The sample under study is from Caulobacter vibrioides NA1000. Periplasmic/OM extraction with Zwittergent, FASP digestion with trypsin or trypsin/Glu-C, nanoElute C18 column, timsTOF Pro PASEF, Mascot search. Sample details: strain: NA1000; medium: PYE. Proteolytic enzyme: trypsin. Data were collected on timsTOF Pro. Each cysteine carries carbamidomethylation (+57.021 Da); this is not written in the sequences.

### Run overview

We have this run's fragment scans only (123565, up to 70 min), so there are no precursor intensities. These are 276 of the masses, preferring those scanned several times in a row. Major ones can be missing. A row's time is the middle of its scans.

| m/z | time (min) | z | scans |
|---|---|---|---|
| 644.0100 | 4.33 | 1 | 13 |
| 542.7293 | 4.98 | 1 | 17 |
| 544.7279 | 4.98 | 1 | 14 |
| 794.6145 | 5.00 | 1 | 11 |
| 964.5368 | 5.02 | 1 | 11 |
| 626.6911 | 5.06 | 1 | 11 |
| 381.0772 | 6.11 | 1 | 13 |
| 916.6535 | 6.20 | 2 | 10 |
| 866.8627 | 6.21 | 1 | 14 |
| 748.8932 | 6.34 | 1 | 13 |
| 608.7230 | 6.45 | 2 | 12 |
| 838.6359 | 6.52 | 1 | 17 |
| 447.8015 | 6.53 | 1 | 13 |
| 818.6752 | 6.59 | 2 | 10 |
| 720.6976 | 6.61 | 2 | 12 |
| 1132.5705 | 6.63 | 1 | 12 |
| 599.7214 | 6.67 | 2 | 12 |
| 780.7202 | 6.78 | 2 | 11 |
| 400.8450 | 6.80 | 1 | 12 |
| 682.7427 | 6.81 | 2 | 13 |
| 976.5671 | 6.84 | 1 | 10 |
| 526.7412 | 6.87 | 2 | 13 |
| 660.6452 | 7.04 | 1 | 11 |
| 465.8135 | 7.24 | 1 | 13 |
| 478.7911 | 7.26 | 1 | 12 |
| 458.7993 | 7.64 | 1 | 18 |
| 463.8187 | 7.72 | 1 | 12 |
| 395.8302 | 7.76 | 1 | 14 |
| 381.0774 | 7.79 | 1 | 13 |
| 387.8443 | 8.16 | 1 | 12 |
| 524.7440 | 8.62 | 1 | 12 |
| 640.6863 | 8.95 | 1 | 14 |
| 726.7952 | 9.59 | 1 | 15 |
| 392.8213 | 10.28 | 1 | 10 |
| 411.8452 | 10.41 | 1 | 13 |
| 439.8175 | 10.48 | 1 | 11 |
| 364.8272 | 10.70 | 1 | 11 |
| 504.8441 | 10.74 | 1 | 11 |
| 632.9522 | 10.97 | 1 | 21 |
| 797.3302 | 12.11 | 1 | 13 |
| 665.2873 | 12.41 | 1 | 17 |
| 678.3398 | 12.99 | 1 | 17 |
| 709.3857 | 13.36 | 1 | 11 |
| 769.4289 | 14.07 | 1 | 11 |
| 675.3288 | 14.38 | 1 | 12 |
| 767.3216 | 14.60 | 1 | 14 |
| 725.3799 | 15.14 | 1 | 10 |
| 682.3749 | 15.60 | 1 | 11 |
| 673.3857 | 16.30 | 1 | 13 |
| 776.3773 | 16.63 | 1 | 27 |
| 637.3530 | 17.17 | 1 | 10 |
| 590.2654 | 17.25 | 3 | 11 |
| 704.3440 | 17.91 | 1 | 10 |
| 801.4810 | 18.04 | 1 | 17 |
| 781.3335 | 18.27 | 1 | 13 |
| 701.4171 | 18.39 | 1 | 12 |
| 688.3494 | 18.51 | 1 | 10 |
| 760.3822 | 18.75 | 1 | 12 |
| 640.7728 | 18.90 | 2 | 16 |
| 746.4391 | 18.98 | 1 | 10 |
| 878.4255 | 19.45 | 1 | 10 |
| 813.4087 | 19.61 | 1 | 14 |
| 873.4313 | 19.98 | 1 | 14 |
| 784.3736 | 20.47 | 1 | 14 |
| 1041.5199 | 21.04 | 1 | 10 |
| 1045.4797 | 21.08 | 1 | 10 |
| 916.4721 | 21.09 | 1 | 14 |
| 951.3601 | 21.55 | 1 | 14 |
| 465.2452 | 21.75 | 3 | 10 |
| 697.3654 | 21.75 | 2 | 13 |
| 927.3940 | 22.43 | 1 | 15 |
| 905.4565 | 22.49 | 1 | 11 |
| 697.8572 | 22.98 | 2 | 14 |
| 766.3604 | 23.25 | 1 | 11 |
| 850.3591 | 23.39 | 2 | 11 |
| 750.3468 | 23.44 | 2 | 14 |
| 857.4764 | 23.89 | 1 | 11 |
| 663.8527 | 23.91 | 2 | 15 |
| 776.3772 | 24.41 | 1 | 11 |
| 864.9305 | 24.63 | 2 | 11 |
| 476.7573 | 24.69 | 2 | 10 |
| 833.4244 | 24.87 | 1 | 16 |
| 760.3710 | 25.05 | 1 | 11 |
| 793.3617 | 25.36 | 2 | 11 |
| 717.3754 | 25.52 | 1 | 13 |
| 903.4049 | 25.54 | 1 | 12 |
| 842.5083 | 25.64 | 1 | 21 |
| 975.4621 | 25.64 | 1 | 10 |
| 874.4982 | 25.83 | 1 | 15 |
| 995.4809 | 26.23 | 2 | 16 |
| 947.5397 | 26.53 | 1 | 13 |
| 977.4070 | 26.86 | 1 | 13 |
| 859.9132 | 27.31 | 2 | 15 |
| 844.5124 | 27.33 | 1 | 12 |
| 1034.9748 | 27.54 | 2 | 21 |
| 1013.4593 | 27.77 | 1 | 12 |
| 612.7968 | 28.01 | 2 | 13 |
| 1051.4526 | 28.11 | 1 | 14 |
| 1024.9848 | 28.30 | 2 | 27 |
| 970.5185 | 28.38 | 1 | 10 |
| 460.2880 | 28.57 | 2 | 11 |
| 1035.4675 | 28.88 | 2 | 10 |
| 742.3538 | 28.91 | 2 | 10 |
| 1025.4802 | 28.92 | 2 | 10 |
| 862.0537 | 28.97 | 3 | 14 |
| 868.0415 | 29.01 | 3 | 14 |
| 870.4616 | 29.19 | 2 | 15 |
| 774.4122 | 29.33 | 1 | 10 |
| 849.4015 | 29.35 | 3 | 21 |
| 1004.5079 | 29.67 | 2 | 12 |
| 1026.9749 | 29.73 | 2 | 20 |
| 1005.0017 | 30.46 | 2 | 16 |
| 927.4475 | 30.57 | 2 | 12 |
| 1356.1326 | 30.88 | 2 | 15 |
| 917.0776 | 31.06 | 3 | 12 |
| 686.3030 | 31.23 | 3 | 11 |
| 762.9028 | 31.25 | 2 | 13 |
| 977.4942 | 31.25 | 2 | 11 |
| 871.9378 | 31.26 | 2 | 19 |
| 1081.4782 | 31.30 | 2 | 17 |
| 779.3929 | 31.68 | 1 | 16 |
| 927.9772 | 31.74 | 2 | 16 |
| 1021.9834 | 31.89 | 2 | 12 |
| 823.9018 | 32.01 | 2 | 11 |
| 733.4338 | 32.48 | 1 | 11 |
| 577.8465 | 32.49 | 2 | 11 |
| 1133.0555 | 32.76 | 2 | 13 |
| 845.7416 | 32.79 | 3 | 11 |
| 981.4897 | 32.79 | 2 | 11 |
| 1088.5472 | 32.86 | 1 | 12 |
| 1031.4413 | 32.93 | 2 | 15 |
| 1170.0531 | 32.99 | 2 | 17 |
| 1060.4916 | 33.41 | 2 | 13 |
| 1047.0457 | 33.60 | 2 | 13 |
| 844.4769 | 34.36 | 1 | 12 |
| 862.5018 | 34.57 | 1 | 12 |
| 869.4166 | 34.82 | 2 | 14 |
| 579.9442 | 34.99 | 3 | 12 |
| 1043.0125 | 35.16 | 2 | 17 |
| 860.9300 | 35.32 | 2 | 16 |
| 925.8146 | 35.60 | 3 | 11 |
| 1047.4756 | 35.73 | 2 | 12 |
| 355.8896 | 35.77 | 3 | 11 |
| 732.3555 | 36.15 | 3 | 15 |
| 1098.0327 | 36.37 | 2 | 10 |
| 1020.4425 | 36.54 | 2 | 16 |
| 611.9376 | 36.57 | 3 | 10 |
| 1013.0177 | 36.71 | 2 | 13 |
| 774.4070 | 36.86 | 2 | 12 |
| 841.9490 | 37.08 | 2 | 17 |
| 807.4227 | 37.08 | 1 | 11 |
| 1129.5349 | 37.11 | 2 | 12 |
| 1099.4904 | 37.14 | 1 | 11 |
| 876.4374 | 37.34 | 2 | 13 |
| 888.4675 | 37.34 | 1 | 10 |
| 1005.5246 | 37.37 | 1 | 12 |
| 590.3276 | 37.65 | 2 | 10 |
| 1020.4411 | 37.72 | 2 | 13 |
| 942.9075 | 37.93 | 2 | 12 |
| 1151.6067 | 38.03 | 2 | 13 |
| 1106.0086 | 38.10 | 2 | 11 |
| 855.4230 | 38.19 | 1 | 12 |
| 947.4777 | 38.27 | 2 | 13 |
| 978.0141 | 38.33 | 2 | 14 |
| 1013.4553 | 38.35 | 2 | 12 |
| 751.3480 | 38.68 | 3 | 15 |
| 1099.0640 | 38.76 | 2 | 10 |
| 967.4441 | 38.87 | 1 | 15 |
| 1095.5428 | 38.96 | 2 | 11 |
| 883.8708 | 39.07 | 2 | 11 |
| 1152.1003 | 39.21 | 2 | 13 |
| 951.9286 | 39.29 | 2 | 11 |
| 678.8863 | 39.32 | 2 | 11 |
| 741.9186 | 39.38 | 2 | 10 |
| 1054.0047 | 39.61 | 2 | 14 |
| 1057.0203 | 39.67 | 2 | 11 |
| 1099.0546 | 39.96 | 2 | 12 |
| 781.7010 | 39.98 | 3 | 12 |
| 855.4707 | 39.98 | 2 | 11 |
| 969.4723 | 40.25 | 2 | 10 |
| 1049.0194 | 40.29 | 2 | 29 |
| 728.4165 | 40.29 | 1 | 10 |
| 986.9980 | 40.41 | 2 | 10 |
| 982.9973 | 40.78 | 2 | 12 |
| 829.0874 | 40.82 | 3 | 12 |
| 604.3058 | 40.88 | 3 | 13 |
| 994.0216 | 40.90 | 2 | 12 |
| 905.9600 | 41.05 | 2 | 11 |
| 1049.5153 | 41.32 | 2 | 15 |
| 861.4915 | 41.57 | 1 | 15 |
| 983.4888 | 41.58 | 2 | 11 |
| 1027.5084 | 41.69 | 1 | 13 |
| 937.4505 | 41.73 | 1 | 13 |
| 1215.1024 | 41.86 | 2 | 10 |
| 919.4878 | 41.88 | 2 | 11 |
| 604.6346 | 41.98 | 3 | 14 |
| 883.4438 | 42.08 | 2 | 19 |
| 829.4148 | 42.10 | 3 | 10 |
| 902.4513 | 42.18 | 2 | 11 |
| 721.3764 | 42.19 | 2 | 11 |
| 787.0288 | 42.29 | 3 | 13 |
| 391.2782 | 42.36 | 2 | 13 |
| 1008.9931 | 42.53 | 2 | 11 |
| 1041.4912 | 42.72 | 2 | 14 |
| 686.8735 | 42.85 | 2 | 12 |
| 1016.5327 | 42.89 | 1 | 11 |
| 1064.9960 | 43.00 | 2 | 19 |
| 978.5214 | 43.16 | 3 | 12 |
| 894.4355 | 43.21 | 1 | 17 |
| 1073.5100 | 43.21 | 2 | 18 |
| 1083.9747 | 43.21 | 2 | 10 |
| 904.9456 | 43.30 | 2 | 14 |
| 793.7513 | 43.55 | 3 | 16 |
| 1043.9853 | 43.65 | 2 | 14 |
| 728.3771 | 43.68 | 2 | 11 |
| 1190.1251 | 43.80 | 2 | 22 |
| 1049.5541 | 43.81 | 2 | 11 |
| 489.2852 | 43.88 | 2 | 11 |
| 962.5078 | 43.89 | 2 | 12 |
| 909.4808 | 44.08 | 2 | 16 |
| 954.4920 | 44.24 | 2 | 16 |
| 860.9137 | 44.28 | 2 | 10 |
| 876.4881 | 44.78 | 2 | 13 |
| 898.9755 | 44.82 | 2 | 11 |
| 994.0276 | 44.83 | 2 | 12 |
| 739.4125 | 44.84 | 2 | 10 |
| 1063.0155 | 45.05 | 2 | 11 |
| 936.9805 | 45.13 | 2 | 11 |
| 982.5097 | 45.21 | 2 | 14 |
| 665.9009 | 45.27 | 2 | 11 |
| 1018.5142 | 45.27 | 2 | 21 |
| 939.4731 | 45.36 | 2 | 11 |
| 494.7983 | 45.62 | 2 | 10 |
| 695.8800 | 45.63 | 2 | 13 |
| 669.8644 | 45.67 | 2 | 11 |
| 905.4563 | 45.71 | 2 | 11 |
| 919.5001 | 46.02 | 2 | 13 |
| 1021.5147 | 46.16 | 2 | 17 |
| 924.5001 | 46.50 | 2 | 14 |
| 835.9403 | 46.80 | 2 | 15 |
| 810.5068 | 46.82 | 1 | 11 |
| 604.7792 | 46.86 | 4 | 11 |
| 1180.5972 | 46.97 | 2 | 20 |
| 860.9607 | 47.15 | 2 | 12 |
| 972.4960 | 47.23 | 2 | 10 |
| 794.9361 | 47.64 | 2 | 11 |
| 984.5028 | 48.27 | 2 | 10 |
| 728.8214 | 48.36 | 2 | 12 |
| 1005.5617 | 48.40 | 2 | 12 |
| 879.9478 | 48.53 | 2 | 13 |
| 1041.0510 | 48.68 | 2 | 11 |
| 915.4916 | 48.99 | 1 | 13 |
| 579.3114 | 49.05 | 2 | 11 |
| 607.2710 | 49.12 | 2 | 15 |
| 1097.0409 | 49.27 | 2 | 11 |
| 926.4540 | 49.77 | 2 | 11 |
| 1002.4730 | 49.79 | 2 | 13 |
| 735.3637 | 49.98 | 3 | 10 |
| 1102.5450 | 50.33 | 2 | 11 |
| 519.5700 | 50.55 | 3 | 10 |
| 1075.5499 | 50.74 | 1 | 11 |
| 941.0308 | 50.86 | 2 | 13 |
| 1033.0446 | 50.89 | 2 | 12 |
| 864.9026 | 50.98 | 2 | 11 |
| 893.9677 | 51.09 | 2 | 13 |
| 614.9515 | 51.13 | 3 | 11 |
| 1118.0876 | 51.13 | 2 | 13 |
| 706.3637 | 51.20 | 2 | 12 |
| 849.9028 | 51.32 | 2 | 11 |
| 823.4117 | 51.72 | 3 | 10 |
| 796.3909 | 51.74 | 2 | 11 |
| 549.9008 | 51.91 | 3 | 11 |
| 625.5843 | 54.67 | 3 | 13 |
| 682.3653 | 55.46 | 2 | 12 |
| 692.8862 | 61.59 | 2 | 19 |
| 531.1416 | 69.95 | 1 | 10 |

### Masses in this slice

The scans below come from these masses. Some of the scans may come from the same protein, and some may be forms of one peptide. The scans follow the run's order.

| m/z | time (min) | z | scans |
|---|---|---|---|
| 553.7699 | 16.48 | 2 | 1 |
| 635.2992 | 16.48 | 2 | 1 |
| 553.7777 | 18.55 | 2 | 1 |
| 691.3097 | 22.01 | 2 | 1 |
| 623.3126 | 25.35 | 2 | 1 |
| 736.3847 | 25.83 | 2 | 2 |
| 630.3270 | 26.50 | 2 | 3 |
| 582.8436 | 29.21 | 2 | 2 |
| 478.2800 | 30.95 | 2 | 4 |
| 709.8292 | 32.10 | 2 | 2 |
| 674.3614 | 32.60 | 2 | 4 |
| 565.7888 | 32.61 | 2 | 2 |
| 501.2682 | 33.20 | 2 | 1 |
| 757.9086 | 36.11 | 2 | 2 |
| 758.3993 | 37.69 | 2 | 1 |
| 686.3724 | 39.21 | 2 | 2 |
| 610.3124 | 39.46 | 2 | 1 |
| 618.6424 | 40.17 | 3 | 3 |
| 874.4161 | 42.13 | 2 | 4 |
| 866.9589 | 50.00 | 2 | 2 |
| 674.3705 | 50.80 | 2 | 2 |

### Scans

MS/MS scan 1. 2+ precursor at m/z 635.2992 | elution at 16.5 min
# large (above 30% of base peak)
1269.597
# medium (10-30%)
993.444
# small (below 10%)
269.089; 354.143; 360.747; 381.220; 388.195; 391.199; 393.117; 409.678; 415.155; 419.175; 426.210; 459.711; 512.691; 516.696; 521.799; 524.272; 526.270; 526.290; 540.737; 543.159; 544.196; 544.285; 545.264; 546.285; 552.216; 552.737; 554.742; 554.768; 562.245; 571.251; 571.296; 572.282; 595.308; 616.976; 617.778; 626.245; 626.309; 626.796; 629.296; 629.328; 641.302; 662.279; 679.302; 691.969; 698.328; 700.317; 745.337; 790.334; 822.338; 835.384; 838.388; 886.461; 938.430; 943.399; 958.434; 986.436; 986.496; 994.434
Likeliest peptide: YLGTHGDNGAHK (prob. 0.99)
Fragment matches: 526.270 = y5, 641.302 = y6 +D, 698.328 = y7 +G, 835.384 = y8 +H, 993.444 = y10 +GT, 572.282 = b5, 629.296 = b6 +G, 986.436 = b10, 562.245 = b11^2+ +H, 409.678 = y8-NH3^2+, 459.711 = y9-H2O^2+, 545.264 = y11-NH3^2+, 544.285 = a5, 958.434 = a10, 626.309 = precursor-H2O^2+, 626.796 = precursor-NH3^2+, 1269.597 = precursor

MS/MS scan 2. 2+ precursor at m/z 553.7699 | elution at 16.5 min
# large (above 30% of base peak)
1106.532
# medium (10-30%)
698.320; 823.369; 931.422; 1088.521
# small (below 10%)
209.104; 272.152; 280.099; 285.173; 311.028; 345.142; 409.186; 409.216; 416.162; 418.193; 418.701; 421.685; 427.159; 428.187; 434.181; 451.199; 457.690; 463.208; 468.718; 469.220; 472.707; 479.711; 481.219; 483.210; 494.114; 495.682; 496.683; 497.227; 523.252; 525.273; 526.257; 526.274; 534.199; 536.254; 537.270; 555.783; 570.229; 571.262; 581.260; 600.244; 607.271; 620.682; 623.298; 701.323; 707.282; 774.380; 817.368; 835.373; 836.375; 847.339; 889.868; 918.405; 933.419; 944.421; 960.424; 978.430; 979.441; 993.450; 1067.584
Relative to scan 1, this peptide measures about 163.06 Da lighter. Shared peaks include that scan's y5, y7, y8 and y10. Moved by the same mass: scan 1's b5 to 409.216 (b4 here), b10 to 823.369 (b9 here).
Likeliest peptide: LGTHGDNGAHK (prob. 0.99)
Fragment matches: 526.274 = y5, 698.320 = y7 +GD, 835.373 = y8 +H, 418.193 = y8^2+, 468.718 = y9^2+ +T, 993.450 = y10 +G, 497.227 = y10^2+, 409.216 = b4, 581.260 = b6 +GD, 823.369 = b9 +NGA, 960.424 = b10 +H, 623.298 = y6-H2O, 817.368 = y8-H2O, 409.186 = y8-H2O^2+, 918.405 = y9-H2O, 1106.532 = precursor

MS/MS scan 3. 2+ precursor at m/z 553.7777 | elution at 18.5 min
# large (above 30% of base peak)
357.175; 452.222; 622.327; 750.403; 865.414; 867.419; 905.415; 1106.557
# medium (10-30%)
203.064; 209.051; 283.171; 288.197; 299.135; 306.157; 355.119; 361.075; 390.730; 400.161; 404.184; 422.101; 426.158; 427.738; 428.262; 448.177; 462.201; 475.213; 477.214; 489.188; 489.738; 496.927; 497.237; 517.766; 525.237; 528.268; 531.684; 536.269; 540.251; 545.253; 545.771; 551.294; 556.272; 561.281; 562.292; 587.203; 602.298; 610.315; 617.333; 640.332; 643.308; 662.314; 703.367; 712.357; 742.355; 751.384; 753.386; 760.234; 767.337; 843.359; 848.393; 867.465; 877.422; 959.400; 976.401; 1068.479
Likeliest peptide: LQDQAVGYGR (prob. 0.99)
Fragment matches: 452.222 = y4, 551.294 = y5 +V, 622.327 = y6 +A, 865.414 = y8 +DQ, 497.237 = y9^2+ +Q, 357.175 = b3 +LQD, 556.272 = b5 +QA, 712.357 = b7 +VG, 848.393 = y8-NH3, 1106.557 = precursor

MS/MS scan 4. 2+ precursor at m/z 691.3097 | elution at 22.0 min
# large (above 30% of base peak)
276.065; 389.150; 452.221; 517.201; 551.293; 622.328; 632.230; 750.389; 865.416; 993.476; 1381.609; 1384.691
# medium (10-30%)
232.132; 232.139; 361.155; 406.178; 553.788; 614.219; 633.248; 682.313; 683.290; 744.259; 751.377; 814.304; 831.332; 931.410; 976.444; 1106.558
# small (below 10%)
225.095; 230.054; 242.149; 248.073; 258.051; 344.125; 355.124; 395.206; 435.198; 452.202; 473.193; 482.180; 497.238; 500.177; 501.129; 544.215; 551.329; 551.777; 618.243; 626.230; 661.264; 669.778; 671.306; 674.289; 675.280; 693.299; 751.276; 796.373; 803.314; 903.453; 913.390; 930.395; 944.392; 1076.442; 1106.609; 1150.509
Relative to scan 3, the neutral mass is about 275.06 Da heavier. Shared peaks include that scan's y4, y5, y6, y8 and y9^2+. Shifted by that mass: that scan's b3 to 632.230 (b5 here), b5 to 831.332 (b7 here).
Likeliest peptide: CDLQDQAVGYGR (prob. 0.99)
Fragment matches: 232.139 = y2 +GR, 395.206 = y3 +Y, 452.221 = y4 +G, 551.293 = y5 +V, 622.328 = y6 +A, 750.389 = y7 +Q, 865.416 = y8 +D, 993.476 = y9 +Q, 497.238 = y9^2+, 1106.558 = y10 +L, 553.788 = y10^2+, 276.065 = b2 +CD, 389.150 = b3 +L, 517.201 = b4 +Q, 632.230 = b5 +D, 831.332 = b7 +QA, 930.395 = b8 +V, 435.198 = y4-NH3, 976.444 = y9-NH3, 258.051 = b2-H2O, 500.177 = b4-NH3, 614.219 = b5-H2O, 814.304 = b7-NH3, 913.390 = b8-NH3, 248.073 = a2, 361.155 = a3, 682.313 = precursor-H2O^2+, 1381.609 = precursor, 242.149 = int LQ

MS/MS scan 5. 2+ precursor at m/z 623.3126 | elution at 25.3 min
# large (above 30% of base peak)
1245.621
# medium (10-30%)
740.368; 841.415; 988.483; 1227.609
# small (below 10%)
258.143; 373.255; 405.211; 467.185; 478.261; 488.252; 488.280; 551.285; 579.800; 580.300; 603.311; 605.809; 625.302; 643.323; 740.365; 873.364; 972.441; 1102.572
Likeliest peptide: SGIFTHDDVVR (prob. 0.99)
Fragment matches: 373.255 = y3 +VVR, 488.280 = y4 +D, 603.311 = y5 +D, 740.368 = y6 +H, 841.415 = y7 +T, 988.483 = y8 +F, 551.285 = y9^2+ +I, 579.800 = y10^2+ +G, 258.143 = b3 +SGI, 405.211 = b4 +F, 643.323 = b6 +TH, 873.364 = b8 +DD, 972.441 = b9 +V, 488.252 = b5-H2O, 625.302 = b6-H2O, 1245.621 = precursor, 467.185 = int HDDV, 580.300 = y10^2+ M+1

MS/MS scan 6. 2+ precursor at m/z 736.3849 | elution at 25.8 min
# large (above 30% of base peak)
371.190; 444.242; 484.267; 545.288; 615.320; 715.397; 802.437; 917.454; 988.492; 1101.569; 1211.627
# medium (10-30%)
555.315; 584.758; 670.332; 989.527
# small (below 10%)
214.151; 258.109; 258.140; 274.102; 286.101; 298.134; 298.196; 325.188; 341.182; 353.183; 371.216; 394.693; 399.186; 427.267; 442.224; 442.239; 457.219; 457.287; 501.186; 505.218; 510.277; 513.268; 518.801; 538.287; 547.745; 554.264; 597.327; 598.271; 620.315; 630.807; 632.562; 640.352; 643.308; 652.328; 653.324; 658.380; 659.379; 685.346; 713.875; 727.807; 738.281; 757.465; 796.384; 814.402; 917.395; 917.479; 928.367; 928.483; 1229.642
Likeliest peptide: LEQIADSGITPAEK (prob. 0.99)
Fragment matches: 444.242 = y4, 545.288 = y5 +T, 658.380 = y6 +I, 715.397 = y7 +G, 802.437 = y8 +S, 917.454 = y9 +D, 988.492 = y10 +A, 1101.569 = y11 +I, 1229.642 = y12 +Q, 615.320 = y12^2+, 371.190 = b3 +LEQ, 484.267 = b4 +I, 555.315 = b5 +A, 670.332 = b6 +D, 814.402 = b8 +SG, 258.140 = y2-H2O, 1211.627 = y12-H2O, 353.183 = b3-H2O, 538.287 = b5-NH3, 652.328 = b6-H2O, 653.324 = b6-NH3, 796.384 = b8-H2O, 258.109 = int EQ, 274.102 = int ADS, 399.186 = int TPAE

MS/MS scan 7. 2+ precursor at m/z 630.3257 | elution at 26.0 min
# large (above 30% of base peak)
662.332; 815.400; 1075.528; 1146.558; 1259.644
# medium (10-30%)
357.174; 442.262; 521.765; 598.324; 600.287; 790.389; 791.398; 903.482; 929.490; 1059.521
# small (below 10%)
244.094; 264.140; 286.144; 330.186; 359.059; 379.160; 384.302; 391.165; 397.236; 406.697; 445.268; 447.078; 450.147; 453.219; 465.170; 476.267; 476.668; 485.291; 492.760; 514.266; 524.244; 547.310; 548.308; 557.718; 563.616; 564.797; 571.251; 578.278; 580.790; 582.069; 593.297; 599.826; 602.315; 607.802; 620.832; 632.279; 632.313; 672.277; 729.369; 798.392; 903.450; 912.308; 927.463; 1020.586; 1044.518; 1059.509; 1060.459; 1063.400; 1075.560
Likeliest peptide: IAGDLQDAESLK (prob. 0.99)
Fragment matches: 476.267 = y4, 547.310 = y5 +A, 662.332 = y6 +D, 790.389 = y7 +Q, 903.482 = y8 +L, 1075.528 = y10 +GD, 1146.558 = y11 +A, 357.174 = b4, 598.324 = b6 +LQ, 1259.644 = precursor, 244.094 = int AGD

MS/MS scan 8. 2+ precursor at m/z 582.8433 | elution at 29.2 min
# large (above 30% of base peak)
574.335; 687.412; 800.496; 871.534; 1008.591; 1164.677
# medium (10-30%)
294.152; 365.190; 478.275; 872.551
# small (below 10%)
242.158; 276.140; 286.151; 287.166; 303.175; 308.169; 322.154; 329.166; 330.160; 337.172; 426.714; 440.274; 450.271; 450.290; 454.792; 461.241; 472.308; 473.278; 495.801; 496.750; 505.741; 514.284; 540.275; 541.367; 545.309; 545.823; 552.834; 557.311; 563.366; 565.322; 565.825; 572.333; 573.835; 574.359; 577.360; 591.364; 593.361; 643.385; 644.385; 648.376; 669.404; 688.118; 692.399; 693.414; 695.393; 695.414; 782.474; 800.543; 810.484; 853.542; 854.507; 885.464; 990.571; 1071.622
Likeliest peptide: GVHALLTGLQR (prob. 0.99)
Fragment matches: 303.175 = y2 +QR, 473.278 = y4 +GL, 574.335 = y5 +T, 687.412 = y6 +L, 800.496 = y7 +L, 871.534 = y8 +A, 1008.591 = y9 +H, 294.152 = b3 +GVH, 365.190 = b4 +A, 478.275 = b5 +L, 591.364 = b6 +L, 692.399 = b7 +T, 990.571 = b10 +GLQ, 286.151 = y2-NH3, 557.311 = y5-NH3, 669.404 = y6-H2O, 782.474 = y7-H2O, 853.542 = y8-H2O, 854.507 = y8-NH3, 495.801 = y9-H2O^2+, 545.823 = y10-NH3^2+, 563.366 = a6, 573.835 = precursor-H2O^2+, 1164.677 = precursor, 308.169 = int VHA

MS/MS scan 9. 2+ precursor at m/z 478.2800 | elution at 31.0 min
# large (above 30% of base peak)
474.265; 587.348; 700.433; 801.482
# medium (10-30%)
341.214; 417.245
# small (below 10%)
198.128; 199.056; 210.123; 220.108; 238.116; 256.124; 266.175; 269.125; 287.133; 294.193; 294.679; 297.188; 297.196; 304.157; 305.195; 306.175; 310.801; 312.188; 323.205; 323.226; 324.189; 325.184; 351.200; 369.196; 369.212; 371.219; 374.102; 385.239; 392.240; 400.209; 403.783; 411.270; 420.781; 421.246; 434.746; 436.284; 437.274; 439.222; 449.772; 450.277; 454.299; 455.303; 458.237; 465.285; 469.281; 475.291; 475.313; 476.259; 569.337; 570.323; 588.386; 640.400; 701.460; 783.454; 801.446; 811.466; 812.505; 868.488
Likeliest peptide: GPTIIGLER (prob. 0.99)
Fragment matches: 304.157 = y2 +ER, 417.245 = y3 +L, 474.265 = y4 +G, 587.348 = y5 +I, 700.433 = y6 +I, 801.482 = y7 +T, 449.772 = y8^2+ +P, 256.124 = b3 +GPT, 369.212 = b4 +I, 287.133 = y2-NH3, 569.337 = y5-H2O, 570.323 = y5-NH3, 392.240 = y7-H2O^2+, 238.116 = b3-H2O, 351.200 = b4-H2O, 341.214 = a4, 469.281 = precursor-H2O^2+, 450.277 = y8^2+ M+1

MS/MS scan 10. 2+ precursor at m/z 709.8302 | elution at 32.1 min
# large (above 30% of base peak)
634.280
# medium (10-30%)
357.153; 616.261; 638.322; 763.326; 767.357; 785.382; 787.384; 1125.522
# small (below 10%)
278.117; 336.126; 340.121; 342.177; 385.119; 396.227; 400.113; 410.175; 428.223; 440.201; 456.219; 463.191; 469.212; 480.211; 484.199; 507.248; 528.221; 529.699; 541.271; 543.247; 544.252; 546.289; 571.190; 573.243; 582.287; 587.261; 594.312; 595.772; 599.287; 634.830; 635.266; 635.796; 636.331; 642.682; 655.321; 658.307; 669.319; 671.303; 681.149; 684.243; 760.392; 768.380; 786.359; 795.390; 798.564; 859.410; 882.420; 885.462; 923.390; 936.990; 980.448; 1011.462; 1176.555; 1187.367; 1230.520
Likeliest peptide: NGANVSLEPGGQFE (prob. 0.99)
Fragment matches: 480.211 = y4, 634.280 = y6 +PG, 763.326 = y7 +E, 1176.555 = y11, 357.153 = b4, 456.219 = b5 +V, 543.247 = b6 +S, 785.382 = b8 +LE, 882.420 = b9 +P, 463.191 = y4-NH3, 616.261 = y6-H2O, 340.121 = b4-NH3, 638.322 = b7-H2O, 767.357 = b8-H2O, 428.223 = a5, 342.177 = int GANV

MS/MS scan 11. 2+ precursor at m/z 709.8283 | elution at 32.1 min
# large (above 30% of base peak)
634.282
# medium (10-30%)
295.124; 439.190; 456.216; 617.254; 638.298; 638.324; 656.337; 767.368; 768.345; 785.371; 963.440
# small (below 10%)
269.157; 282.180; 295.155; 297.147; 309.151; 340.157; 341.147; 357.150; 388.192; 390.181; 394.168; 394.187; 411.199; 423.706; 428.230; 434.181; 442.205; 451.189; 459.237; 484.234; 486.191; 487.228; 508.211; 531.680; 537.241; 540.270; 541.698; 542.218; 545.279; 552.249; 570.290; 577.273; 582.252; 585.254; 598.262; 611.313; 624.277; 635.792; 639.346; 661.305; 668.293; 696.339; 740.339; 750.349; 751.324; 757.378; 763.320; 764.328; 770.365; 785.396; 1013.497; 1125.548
The same precursor as scan 10 and at about the same time. Recurring here: scan 10's b4, b5, b8, y6 and y7.
Likeliest peptide: NGANVSLEPGGQFE (prob. 0.90)
Fragment matches: 295.124 = y2 +FE, 537.241 = y5 +GGQ, 634.282 = y6 +P, 763.320 = y7 +E, 963.440 = y9 +SL, 357.150 = b4, 456.216 = b5 +V, 656.337 = b7 +SL, 785.371 = b8 +E, 617.254 = y6-NH3, 439.190 = b5-NH3, 638.324 = b7-H2O, 767.368 = b8-H2O, 768.345 = b8-NH3, 757.378 = a8, 340.157 = int PGGQ, 341.147 = int EPGG, 487.228 = int PGGQF

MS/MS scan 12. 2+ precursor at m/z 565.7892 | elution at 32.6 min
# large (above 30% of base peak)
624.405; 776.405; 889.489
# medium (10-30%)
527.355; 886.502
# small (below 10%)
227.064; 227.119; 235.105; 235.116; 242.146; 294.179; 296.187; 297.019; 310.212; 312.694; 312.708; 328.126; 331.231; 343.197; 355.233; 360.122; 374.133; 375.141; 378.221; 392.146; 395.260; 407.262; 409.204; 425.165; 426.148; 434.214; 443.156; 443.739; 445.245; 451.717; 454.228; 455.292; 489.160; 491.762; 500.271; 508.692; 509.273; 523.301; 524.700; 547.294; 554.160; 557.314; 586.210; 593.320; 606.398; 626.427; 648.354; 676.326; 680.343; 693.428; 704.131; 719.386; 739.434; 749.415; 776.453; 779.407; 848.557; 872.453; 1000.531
Likeliest peptide: EDFDPPVLAK (prob. 0.99)
Fragment matches: 331.231 = y3 +LAK, 527.355 = y5 +PV, 624.405 = y6 +P, 312.708 = y6^2+, 739.434 = y7 +D, 886.502 = y8 +F, 392.146 = b3 +EDF, 227.064 = b2-H2O, 374.133 = b3-H2O, 489.160 = b4-H2O, 586.210 = b5-H2O, 294.179 = int PPV, 310.212 = int PVL, 407.262 = int PPVL
Likely interfering peptide: IQLGATLVCR (2+, m/z 565.82): 355.233 = b3, 434.214 = y3, 648.354 = y5, 719.386 = y6, 776.405 = y7, 889.489 = y8

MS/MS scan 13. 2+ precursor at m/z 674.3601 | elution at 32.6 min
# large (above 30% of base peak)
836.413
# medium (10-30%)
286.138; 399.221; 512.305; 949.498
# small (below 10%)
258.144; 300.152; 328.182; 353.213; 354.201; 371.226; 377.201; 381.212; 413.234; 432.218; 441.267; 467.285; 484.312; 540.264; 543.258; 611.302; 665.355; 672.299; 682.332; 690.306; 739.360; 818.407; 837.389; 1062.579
Likeliest peptide: ADVILPGAAYTEK (prob. 0.99)
Fragment matches: 377.201 = y3 +TEK, 540.264 = y4 +Y, 611.302 = y5 +A, 682.332 = y6 +A, 739.360 = y7 +G, 836.413 = y8 +P, 949.498 = y9 +L, 1062.579 = y10 +I, 286.138 = b3 +ADV, 399.221 = b4 +I, 512.305 = b5 +L, 818.407 = y8-H2O, 381.212 = b4-H2O, 258.144 = a3, 371.226 = a4, 484.312 = a5, 665.355 = precursor-H2O^2+, 441.267 = int DVIL

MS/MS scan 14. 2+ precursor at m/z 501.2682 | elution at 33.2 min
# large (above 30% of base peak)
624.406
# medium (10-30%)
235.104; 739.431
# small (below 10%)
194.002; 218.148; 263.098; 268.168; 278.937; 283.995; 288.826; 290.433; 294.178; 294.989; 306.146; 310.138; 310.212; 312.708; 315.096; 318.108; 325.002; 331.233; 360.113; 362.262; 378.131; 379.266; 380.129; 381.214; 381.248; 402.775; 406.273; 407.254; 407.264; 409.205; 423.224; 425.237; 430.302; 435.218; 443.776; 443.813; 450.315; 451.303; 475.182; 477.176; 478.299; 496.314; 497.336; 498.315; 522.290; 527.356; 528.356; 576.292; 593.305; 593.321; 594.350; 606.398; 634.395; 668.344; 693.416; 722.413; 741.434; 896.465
Against scan 12, this peptide measures about 129.04 Da lighter. The peaks in common include that scan's y3, y5, y6, y6^2+ and y7. Moved by the same mass: that scan's b3 to 263.098 (b2 here).
Likeliest peptide: DFDPPVLAK (prob. 0.99)
Fragment matches: 218.148 = y2 +AK, 331.233 = y3 +L, 430.302 = y4 +V, 527.356 = y5 +P, 624.406 = y6 +P, 312.708 = y6^2+, 739.431 = y7 +D, 263.098 = b2 +DF, 378.131 = b3 +D, 475.182 = b4 +P, 722.413 = y7-NH3, 360.113 = b3-H2O, 235.104 = a2, 294.178 = int PPV, 310.138 = int DPP, 310.212 = int PVL, 381.248 = int PVLA, 407.264 = int PPVL, 409.205 = int DPPV, 478.299 = int PPVLA

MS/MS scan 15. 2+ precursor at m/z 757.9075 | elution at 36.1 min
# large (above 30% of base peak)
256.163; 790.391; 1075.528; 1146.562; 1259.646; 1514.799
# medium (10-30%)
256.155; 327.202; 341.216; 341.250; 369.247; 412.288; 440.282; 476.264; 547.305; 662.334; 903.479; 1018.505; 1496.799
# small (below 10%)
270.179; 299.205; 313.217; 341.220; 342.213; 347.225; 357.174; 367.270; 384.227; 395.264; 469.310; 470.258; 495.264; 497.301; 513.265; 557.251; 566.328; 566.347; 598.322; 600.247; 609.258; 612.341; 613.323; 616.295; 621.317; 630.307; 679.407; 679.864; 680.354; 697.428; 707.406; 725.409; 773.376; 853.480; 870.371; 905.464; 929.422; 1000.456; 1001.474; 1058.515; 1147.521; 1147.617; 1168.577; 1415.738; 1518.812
Relative to scan 7, the neutral mass is about 255.16 Da heavier. Recurring here: scan 7's y4, y5, y6, y7, y8, y10 and y11. Shifted by that mass: scan 7's b4 to 612.341 (b7 here), b6 to 853.480 (b9 here).
Likeliest peptide: VGVIAGDLQDAESLK (prob. 0.99)
Fragment matches: 347.225 = y3 +SLK, 476.264 = y4 +E, 547.305 = y5 +A, 662.334 = y6 +D, 790.391 = y7 +Q, 903.479 = y8 +L, 1018.505 = y9 +D, 1075.528 = y10 +G, 1146.562 = y11 +A, 1259.646 = y12 +I, 679.864 = y13^2+ +V, 1415.738 = y14 +G, 256.163 = b3 +VGV, 369.247 = b4 +I, 440.282 = b5 +A, 497.301 = b6 +G, 612.341 = b7 +D, 725.409 = b8 +L, 853.480 = b9 +Q, 1168.577 = b12 +DAE, 773.376 = y7-NH3, 1001.474 = y9-NH3, 1058.515 = y10-NH3, 621.317 = y12-H2O^2+, 707.406 = b8-H2O, 412.288 = a5, 469.310 = a6, 1514.799 = precursor, 270.179 = int GVI, 341.216 = int GVIA, 357.174 = int DLQ

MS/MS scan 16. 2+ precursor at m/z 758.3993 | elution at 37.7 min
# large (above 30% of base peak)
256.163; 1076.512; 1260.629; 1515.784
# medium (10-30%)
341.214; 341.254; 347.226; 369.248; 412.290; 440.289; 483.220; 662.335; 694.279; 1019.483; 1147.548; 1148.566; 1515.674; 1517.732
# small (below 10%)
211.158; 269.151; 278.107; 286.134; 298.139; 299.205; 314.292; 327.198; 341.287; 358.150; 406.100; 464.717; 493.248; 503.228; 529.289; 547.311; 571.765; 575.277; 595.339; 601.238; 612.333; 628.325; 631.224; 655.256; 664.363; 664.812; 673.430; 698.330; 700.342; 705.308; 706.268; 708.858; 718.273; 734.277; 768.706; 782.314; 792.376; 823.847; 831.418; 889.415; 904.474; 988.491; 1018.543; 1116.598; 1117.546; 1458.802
Relative to scan 15, the neutral mass is about 0.98 Da heavier. Shared peaks include that scan's b3, b4, b5, b7, y3, y5 and y6. Moved by the same mass: that scan's y8 to 904.474, y9 to 1019.483, y10 to 1076.512, y11 to 1147.548, y12 to 1260.629.
Likeliest peptide: VGVIAGDLQ[Deamidated]DAESLK (prob. 0.98)
Fragment matches: 347.226 = y3 +SLK, 547.311 = y5 +AE, 662.335 = y6 +D, 904.474 = y8 +LQ[Deamidated], 1019.483 = y9 +D, 1076.512 = y10 +G, 1147.548 = y11 +A, 1260.629 = y12 +I, 708.858 = y14^2+ +GV, 256.163 = b3 +VGV, 369.248 = b4 +I, 440.289 = b5 +A, 612.333 = b7 +GD, 529.289 = y5-H2O, 700.342 = y14-NH3^2+, 341.254 = a4, 412.290 = a5, 1515.784 = precursor

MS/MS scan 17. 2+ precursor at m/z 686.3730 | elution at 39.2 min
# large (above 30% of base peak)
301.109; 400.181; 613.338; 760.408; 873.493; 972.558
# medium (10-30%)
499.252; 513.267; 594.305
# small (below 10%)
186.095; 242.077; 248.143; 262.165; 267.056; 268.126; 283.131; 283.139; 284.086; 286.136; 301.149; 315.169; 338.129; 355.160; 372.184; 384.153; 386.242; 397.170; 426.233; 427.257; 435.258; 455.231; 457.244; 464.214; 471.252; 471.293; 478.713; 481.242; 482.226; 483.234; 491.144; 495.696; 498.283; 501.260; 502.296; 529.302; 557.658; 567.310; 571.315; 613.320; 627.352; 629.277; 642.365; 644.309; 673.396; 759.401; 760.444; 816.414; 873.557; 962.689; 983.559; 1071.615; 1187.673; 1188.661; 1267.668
Likeliest peptide: NADVVLFVGANPR (prob. 0.99)
Fragment matches: 457.244 = y4, 613.338 = y6 +VG, 760.408 = y7 +F, 873.493 = y8 +L, 972.558 = y9 +V, 1071.615 = y10 +V, 301.109 = b3 +NAD, 400.181 = b4 +V, 499.252 = b5 +V, 759.401 = b7 +LF, 284.086 = b3-NH3, 481.242 = b5-H2O, 482.226 = b5-NH3, 372.184 = a4, 471.252 = a5, 283.139 = int ANP, 286.136 = int ADV

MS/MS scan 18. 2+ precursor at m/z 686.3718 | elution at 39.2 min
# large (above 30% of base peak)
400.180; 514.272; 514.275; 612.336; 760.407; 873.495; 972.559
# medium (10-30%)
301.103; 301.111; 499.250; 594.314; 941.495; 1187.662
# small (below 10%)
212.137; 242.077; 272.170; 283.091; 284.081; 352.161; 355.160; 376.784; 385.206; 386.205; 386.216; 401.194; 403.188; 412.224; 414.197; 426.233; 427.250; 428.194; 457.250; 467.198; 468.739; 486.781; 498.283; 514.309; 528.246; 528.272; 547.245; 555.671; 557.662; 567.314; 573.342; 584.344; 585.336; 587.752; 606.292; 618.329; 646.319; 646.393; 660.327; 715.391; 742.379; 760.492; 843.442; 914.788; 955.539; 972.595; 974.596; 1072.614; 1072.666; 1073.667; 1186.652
Same precursor as scan 17 and at about the same time. The peaks in common include that scan's b3, b4, b5, y4, y7, y8 and y9.
Likeliest peptide: NADVVLFVGANPR (prob. 0.99)
Fragment matches: 272.170 = y2 +PR, 386.216 = y3 +N, 457.250 = y4 +A, 514.272 = y5 +G, 760.407 = y7 +FV, 873.495 = y8 +L, 972.559 = y9 +V, 486.781 = y9^2+, 1186.652 = y11 +DV, 301.111 = b3 +NAD, 400.180 = b4 +V, 499.250 = b5 +V, 612.336 = b6 +L, 955.539 = y9-NH3, 742.379 = b7-NH3, 385.206 = int ADVV, 427.250 = int DVVL

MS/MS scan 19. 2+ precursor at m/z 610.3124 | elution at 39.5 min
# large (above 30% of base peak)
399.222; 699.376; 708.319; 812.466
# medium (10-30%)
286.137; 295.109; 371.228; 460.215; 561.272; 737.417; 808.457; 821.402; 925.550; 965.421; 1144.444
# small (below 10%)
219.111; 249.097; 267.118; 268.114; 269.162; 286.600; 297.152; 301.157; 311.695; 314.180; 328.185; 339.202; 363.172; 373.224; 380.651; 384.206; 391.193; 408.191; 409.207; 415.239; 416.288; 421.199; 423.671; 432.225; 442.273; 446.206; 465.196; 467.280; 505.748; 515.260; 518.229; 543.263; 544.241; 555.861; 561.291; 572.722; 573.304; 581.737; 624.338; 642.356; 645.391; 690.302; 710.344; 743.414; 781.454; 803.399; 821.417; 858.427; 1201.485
Compared with scan 13, the neutral mass is about 128.10 Da lighter. Recurring here: that scan's b3 and b4. Moved by the same mass: that scan's y8 to 708.319 (y7 here), y9 to 821.402 (y8 here).
Likeliest peptide: ADVILPGAAYTE (prob. 0.85)
Fragment matches: 708.319 = y7, 821.402 = y8 +L, 286.137 = b3 +ADV, 399.222 = b4 +I, 737.417 = b8, 808.457 = b9 +A, 465.196 = y4-H2O, 690.302 = y7-H2O, 371.228 = a4, 297.152 = int PGAA, 328.185 = int DVI, 339.202 = int LPGA, 460.215 = int PGAAY

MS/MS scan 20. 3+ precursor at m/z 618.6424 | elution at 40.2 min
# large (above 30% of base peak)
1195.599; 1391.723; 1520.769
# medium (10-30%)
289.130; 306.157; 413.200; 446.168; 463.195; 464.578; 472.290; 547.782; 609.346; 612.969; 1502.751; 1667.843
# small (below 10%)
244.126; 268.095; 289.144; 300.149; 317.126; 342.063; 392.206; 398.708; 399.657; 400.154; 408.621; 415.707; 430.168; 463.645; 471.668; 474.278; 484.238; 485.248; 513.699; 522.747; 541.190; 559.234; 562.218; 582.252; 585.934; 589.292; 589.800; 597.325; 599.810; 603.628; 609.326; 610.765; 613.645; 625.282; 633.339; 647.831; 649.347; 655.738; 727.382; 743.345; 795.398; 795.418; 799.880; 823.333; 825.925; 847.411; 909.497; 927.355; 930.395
Likeliest peptide: WFEPVTDAIADHPVTR (prob. 0.99)
Fragment matches: 472.290 = y4, 609.346 = y5 +H, 795.418 = y7 +AD, 547.782 = y10^2+ +DAI, 1195.599 = y11 +T, 647.831 = y12^2+ +V, 1391.723 = y13 +P, 464.578 = y13^3+, 1520.769 = y14 +E, 1667.843 = y15 +F, 463.195 = b3 +WFE, 589.292 = y11-H2O^2+, 589.800 = y11-NH3^2+, 1502.751 = y14-H2O, 825.925 = y15-NH3^2+, 306.157 = a2, 612.969 = precursor-NH3^3+, 413.200 = int PVTD, 484.238 = int PVTDA, 597.325 = int PVTDAI

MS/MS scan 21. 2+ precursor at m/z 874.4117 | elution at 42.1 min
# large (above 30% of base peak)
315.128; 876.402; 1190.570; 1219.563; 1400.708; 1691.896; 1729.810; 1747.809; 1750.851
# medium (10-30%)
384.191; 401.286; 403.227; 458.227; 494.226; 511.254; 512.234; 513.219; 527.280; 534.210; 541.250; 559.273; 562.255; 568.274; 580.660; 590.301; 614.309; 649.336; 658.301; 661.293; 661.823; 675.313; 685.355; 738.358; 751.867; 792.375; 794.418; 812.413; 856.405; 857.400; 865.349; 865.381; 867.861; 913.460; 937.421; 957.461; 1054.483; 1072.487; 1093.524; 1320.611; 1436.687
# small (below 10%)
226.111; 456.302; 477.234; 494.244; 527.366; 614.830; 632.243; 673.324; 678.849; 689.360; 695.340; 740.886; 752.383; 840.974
Likeliest peptide: QADLTFDYDYLGAGAK (prob. 0.90)
Fragment matches: 403.227 = y5, 957.461 = y9, 1072.487 = y10 +D, 1219.563 = y11 +F, 1320.611 = y12 +T, 315.128 = b3 +QAD, 1054.483 = y10-H2O, 511.254 = b5-H2O, 512.234 = b5-NH3, 1747.809 = precursor

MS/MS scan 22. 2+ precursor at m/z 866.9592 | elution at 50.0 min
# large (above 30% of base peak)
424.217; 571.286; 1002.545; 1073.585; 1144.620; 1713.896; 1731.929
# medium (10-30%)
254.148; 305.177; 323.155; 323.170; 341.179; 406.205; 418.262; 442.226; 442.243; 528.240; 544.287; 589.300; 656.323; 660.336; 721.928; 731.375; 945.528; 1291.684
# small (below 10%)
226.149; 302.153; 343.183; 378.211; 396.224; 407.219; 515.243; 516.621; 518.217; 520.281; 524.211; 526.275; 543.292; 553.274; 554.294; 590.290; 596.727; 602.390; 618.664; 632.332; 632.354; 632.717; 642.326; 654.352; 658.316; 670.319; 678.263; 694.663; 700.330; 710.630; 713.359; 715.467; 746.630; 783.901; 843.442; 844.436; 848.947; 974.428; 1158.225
Likeliest peptide: unassigned

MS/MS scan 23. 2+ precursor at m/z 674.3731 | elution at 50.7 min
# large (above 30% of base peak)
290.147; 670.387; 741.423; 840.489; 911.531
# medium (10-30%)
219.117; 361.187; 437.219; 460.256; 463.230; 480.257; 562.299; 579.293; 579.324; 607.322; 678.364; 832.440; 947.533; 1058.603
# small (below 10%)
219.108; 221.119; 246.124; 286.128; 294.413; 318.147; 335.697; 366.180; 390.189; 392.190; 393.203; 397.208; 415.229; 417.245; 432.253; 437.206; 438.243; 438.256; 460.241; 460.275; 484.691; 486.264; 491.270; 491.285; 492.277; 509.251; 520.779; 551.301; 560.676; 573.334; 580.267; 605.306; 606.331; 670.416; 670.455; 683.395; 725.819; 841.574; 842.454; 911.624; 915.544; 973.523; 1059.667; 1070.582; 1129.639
Likeliest peptide: FAAFAVAPGLLDR (prob. 0.99)
Fragment matches: 573.334 = y5, 670.387 = y6 +P, 335.697 = y6^2+, 741.423 = y7 +A, 840.489 = y8 +V, 911.531 = y9 +A, 1129.639 = y11 +AF, 219.117 = b2 +FA, 290.147 = b3 +A, 437.219 = b4 +F, 607.322 = b6 +AV, 678.364 = b7 +A, 832.440 = b9 +PG, 1058.603 = b11 +LL, 579.324 = a6, 361.187 = int AAFA

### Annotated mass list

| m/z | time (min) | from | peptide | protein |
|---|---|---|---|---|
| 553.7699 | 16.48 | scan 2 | LGTHGDNGAHK | nuoG |
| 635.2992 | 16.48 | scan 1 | YLGTHGDNGAHK | nuoG |
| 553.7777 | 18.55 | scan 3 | LQDQAVGYGR | nuoG |
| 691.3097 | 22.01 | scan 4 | CDLQDQAVGYGR | nuoG |
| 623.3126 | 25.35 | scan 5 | SGIFTHDDVVR | trpC |
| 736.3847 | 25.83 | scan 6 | LEQIADSGITPAEK | Glutamate--cysteine ligase (A0A0H3CDJ0) |
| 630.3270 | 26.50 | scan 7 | IAGDLQDAESLK | nuoG |
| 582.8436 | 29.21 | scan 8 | GVHALLTGLQR | Glutamate--cysteine ligase (A0A0H3CDJ0) |
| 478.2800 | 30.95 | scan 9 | GPTIIGLER | Glutamate--cysteine ligase (A0A0H3CDJ0) |
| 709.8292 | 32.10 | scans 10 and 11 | NGANVSLEPGGQFE | Glutamate--cysteine ligase (A0A0H3CDJ0) |
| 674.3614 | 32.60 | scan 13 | ADVILPGAAYTEK | nuoG |
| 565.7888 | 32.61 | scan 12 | EDFDPPVLAK | trpC |
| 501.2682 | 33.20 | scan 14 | DFDPPVLAK | trpC |
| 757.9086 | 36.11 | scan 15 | VGVIAGDLQDAESLK | nuoG |
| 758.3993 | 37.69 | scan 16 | VGVIAGDLQ[Deamidated]DAESLK | nuoG |
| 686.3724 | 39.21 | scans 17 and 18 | NADVVLFVGANPR | nuoG |
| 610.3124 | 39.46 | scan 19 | ADVILPGAAYTE | nuoG |
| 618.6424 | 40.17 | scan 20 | WFEPVTDAIADHPVTR | Biofilm formation and stress response factor BsmA (A0A0H3CAW2) |
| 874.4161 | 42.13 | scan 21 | QADLTFDYDYLGAGAK | nuoG |
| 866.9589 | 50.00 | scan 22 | unknown | - |
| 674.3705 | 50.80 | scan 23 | FAAFAVAPGLLDR | Biofilm formation and stress response factor BsmA (A0A0H3CAW2) |

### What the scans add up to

- Scans 1, 2, 3, 4, 7, 13, 15, 16, 17, 18, 19 and 21: 10 peptides of NADH-quinone oxidoreductase (nuoG, A0A0H3C8S6). These scans cover residues 108-119, 308-322, 364-376, 403-418 and 535-559 of its 686 residues.
- Scans 5, 12 and 14: 3 peptides of Indole-3-glycerol phosphate synthase (trpC, B8GWP9). These scans cover residues 72-81 and 222-232 of its 262 residues.
- Scans 6, 8, 9, 10 and 11: 4 peptides of Glutamate--cysteine ligase (CCNA_03527, A0A0H3CDJ0). These scans cover residues 57-67, 76-98 and 418-431 of its 453 residues.
- Scans 20 and 23: 2 peptides of Biofilm formation and stress response factor BsmA (CCNA_03153, A0A0H3CAW2). These scans cover residues 59-71 and 93-108 of its 236 residues.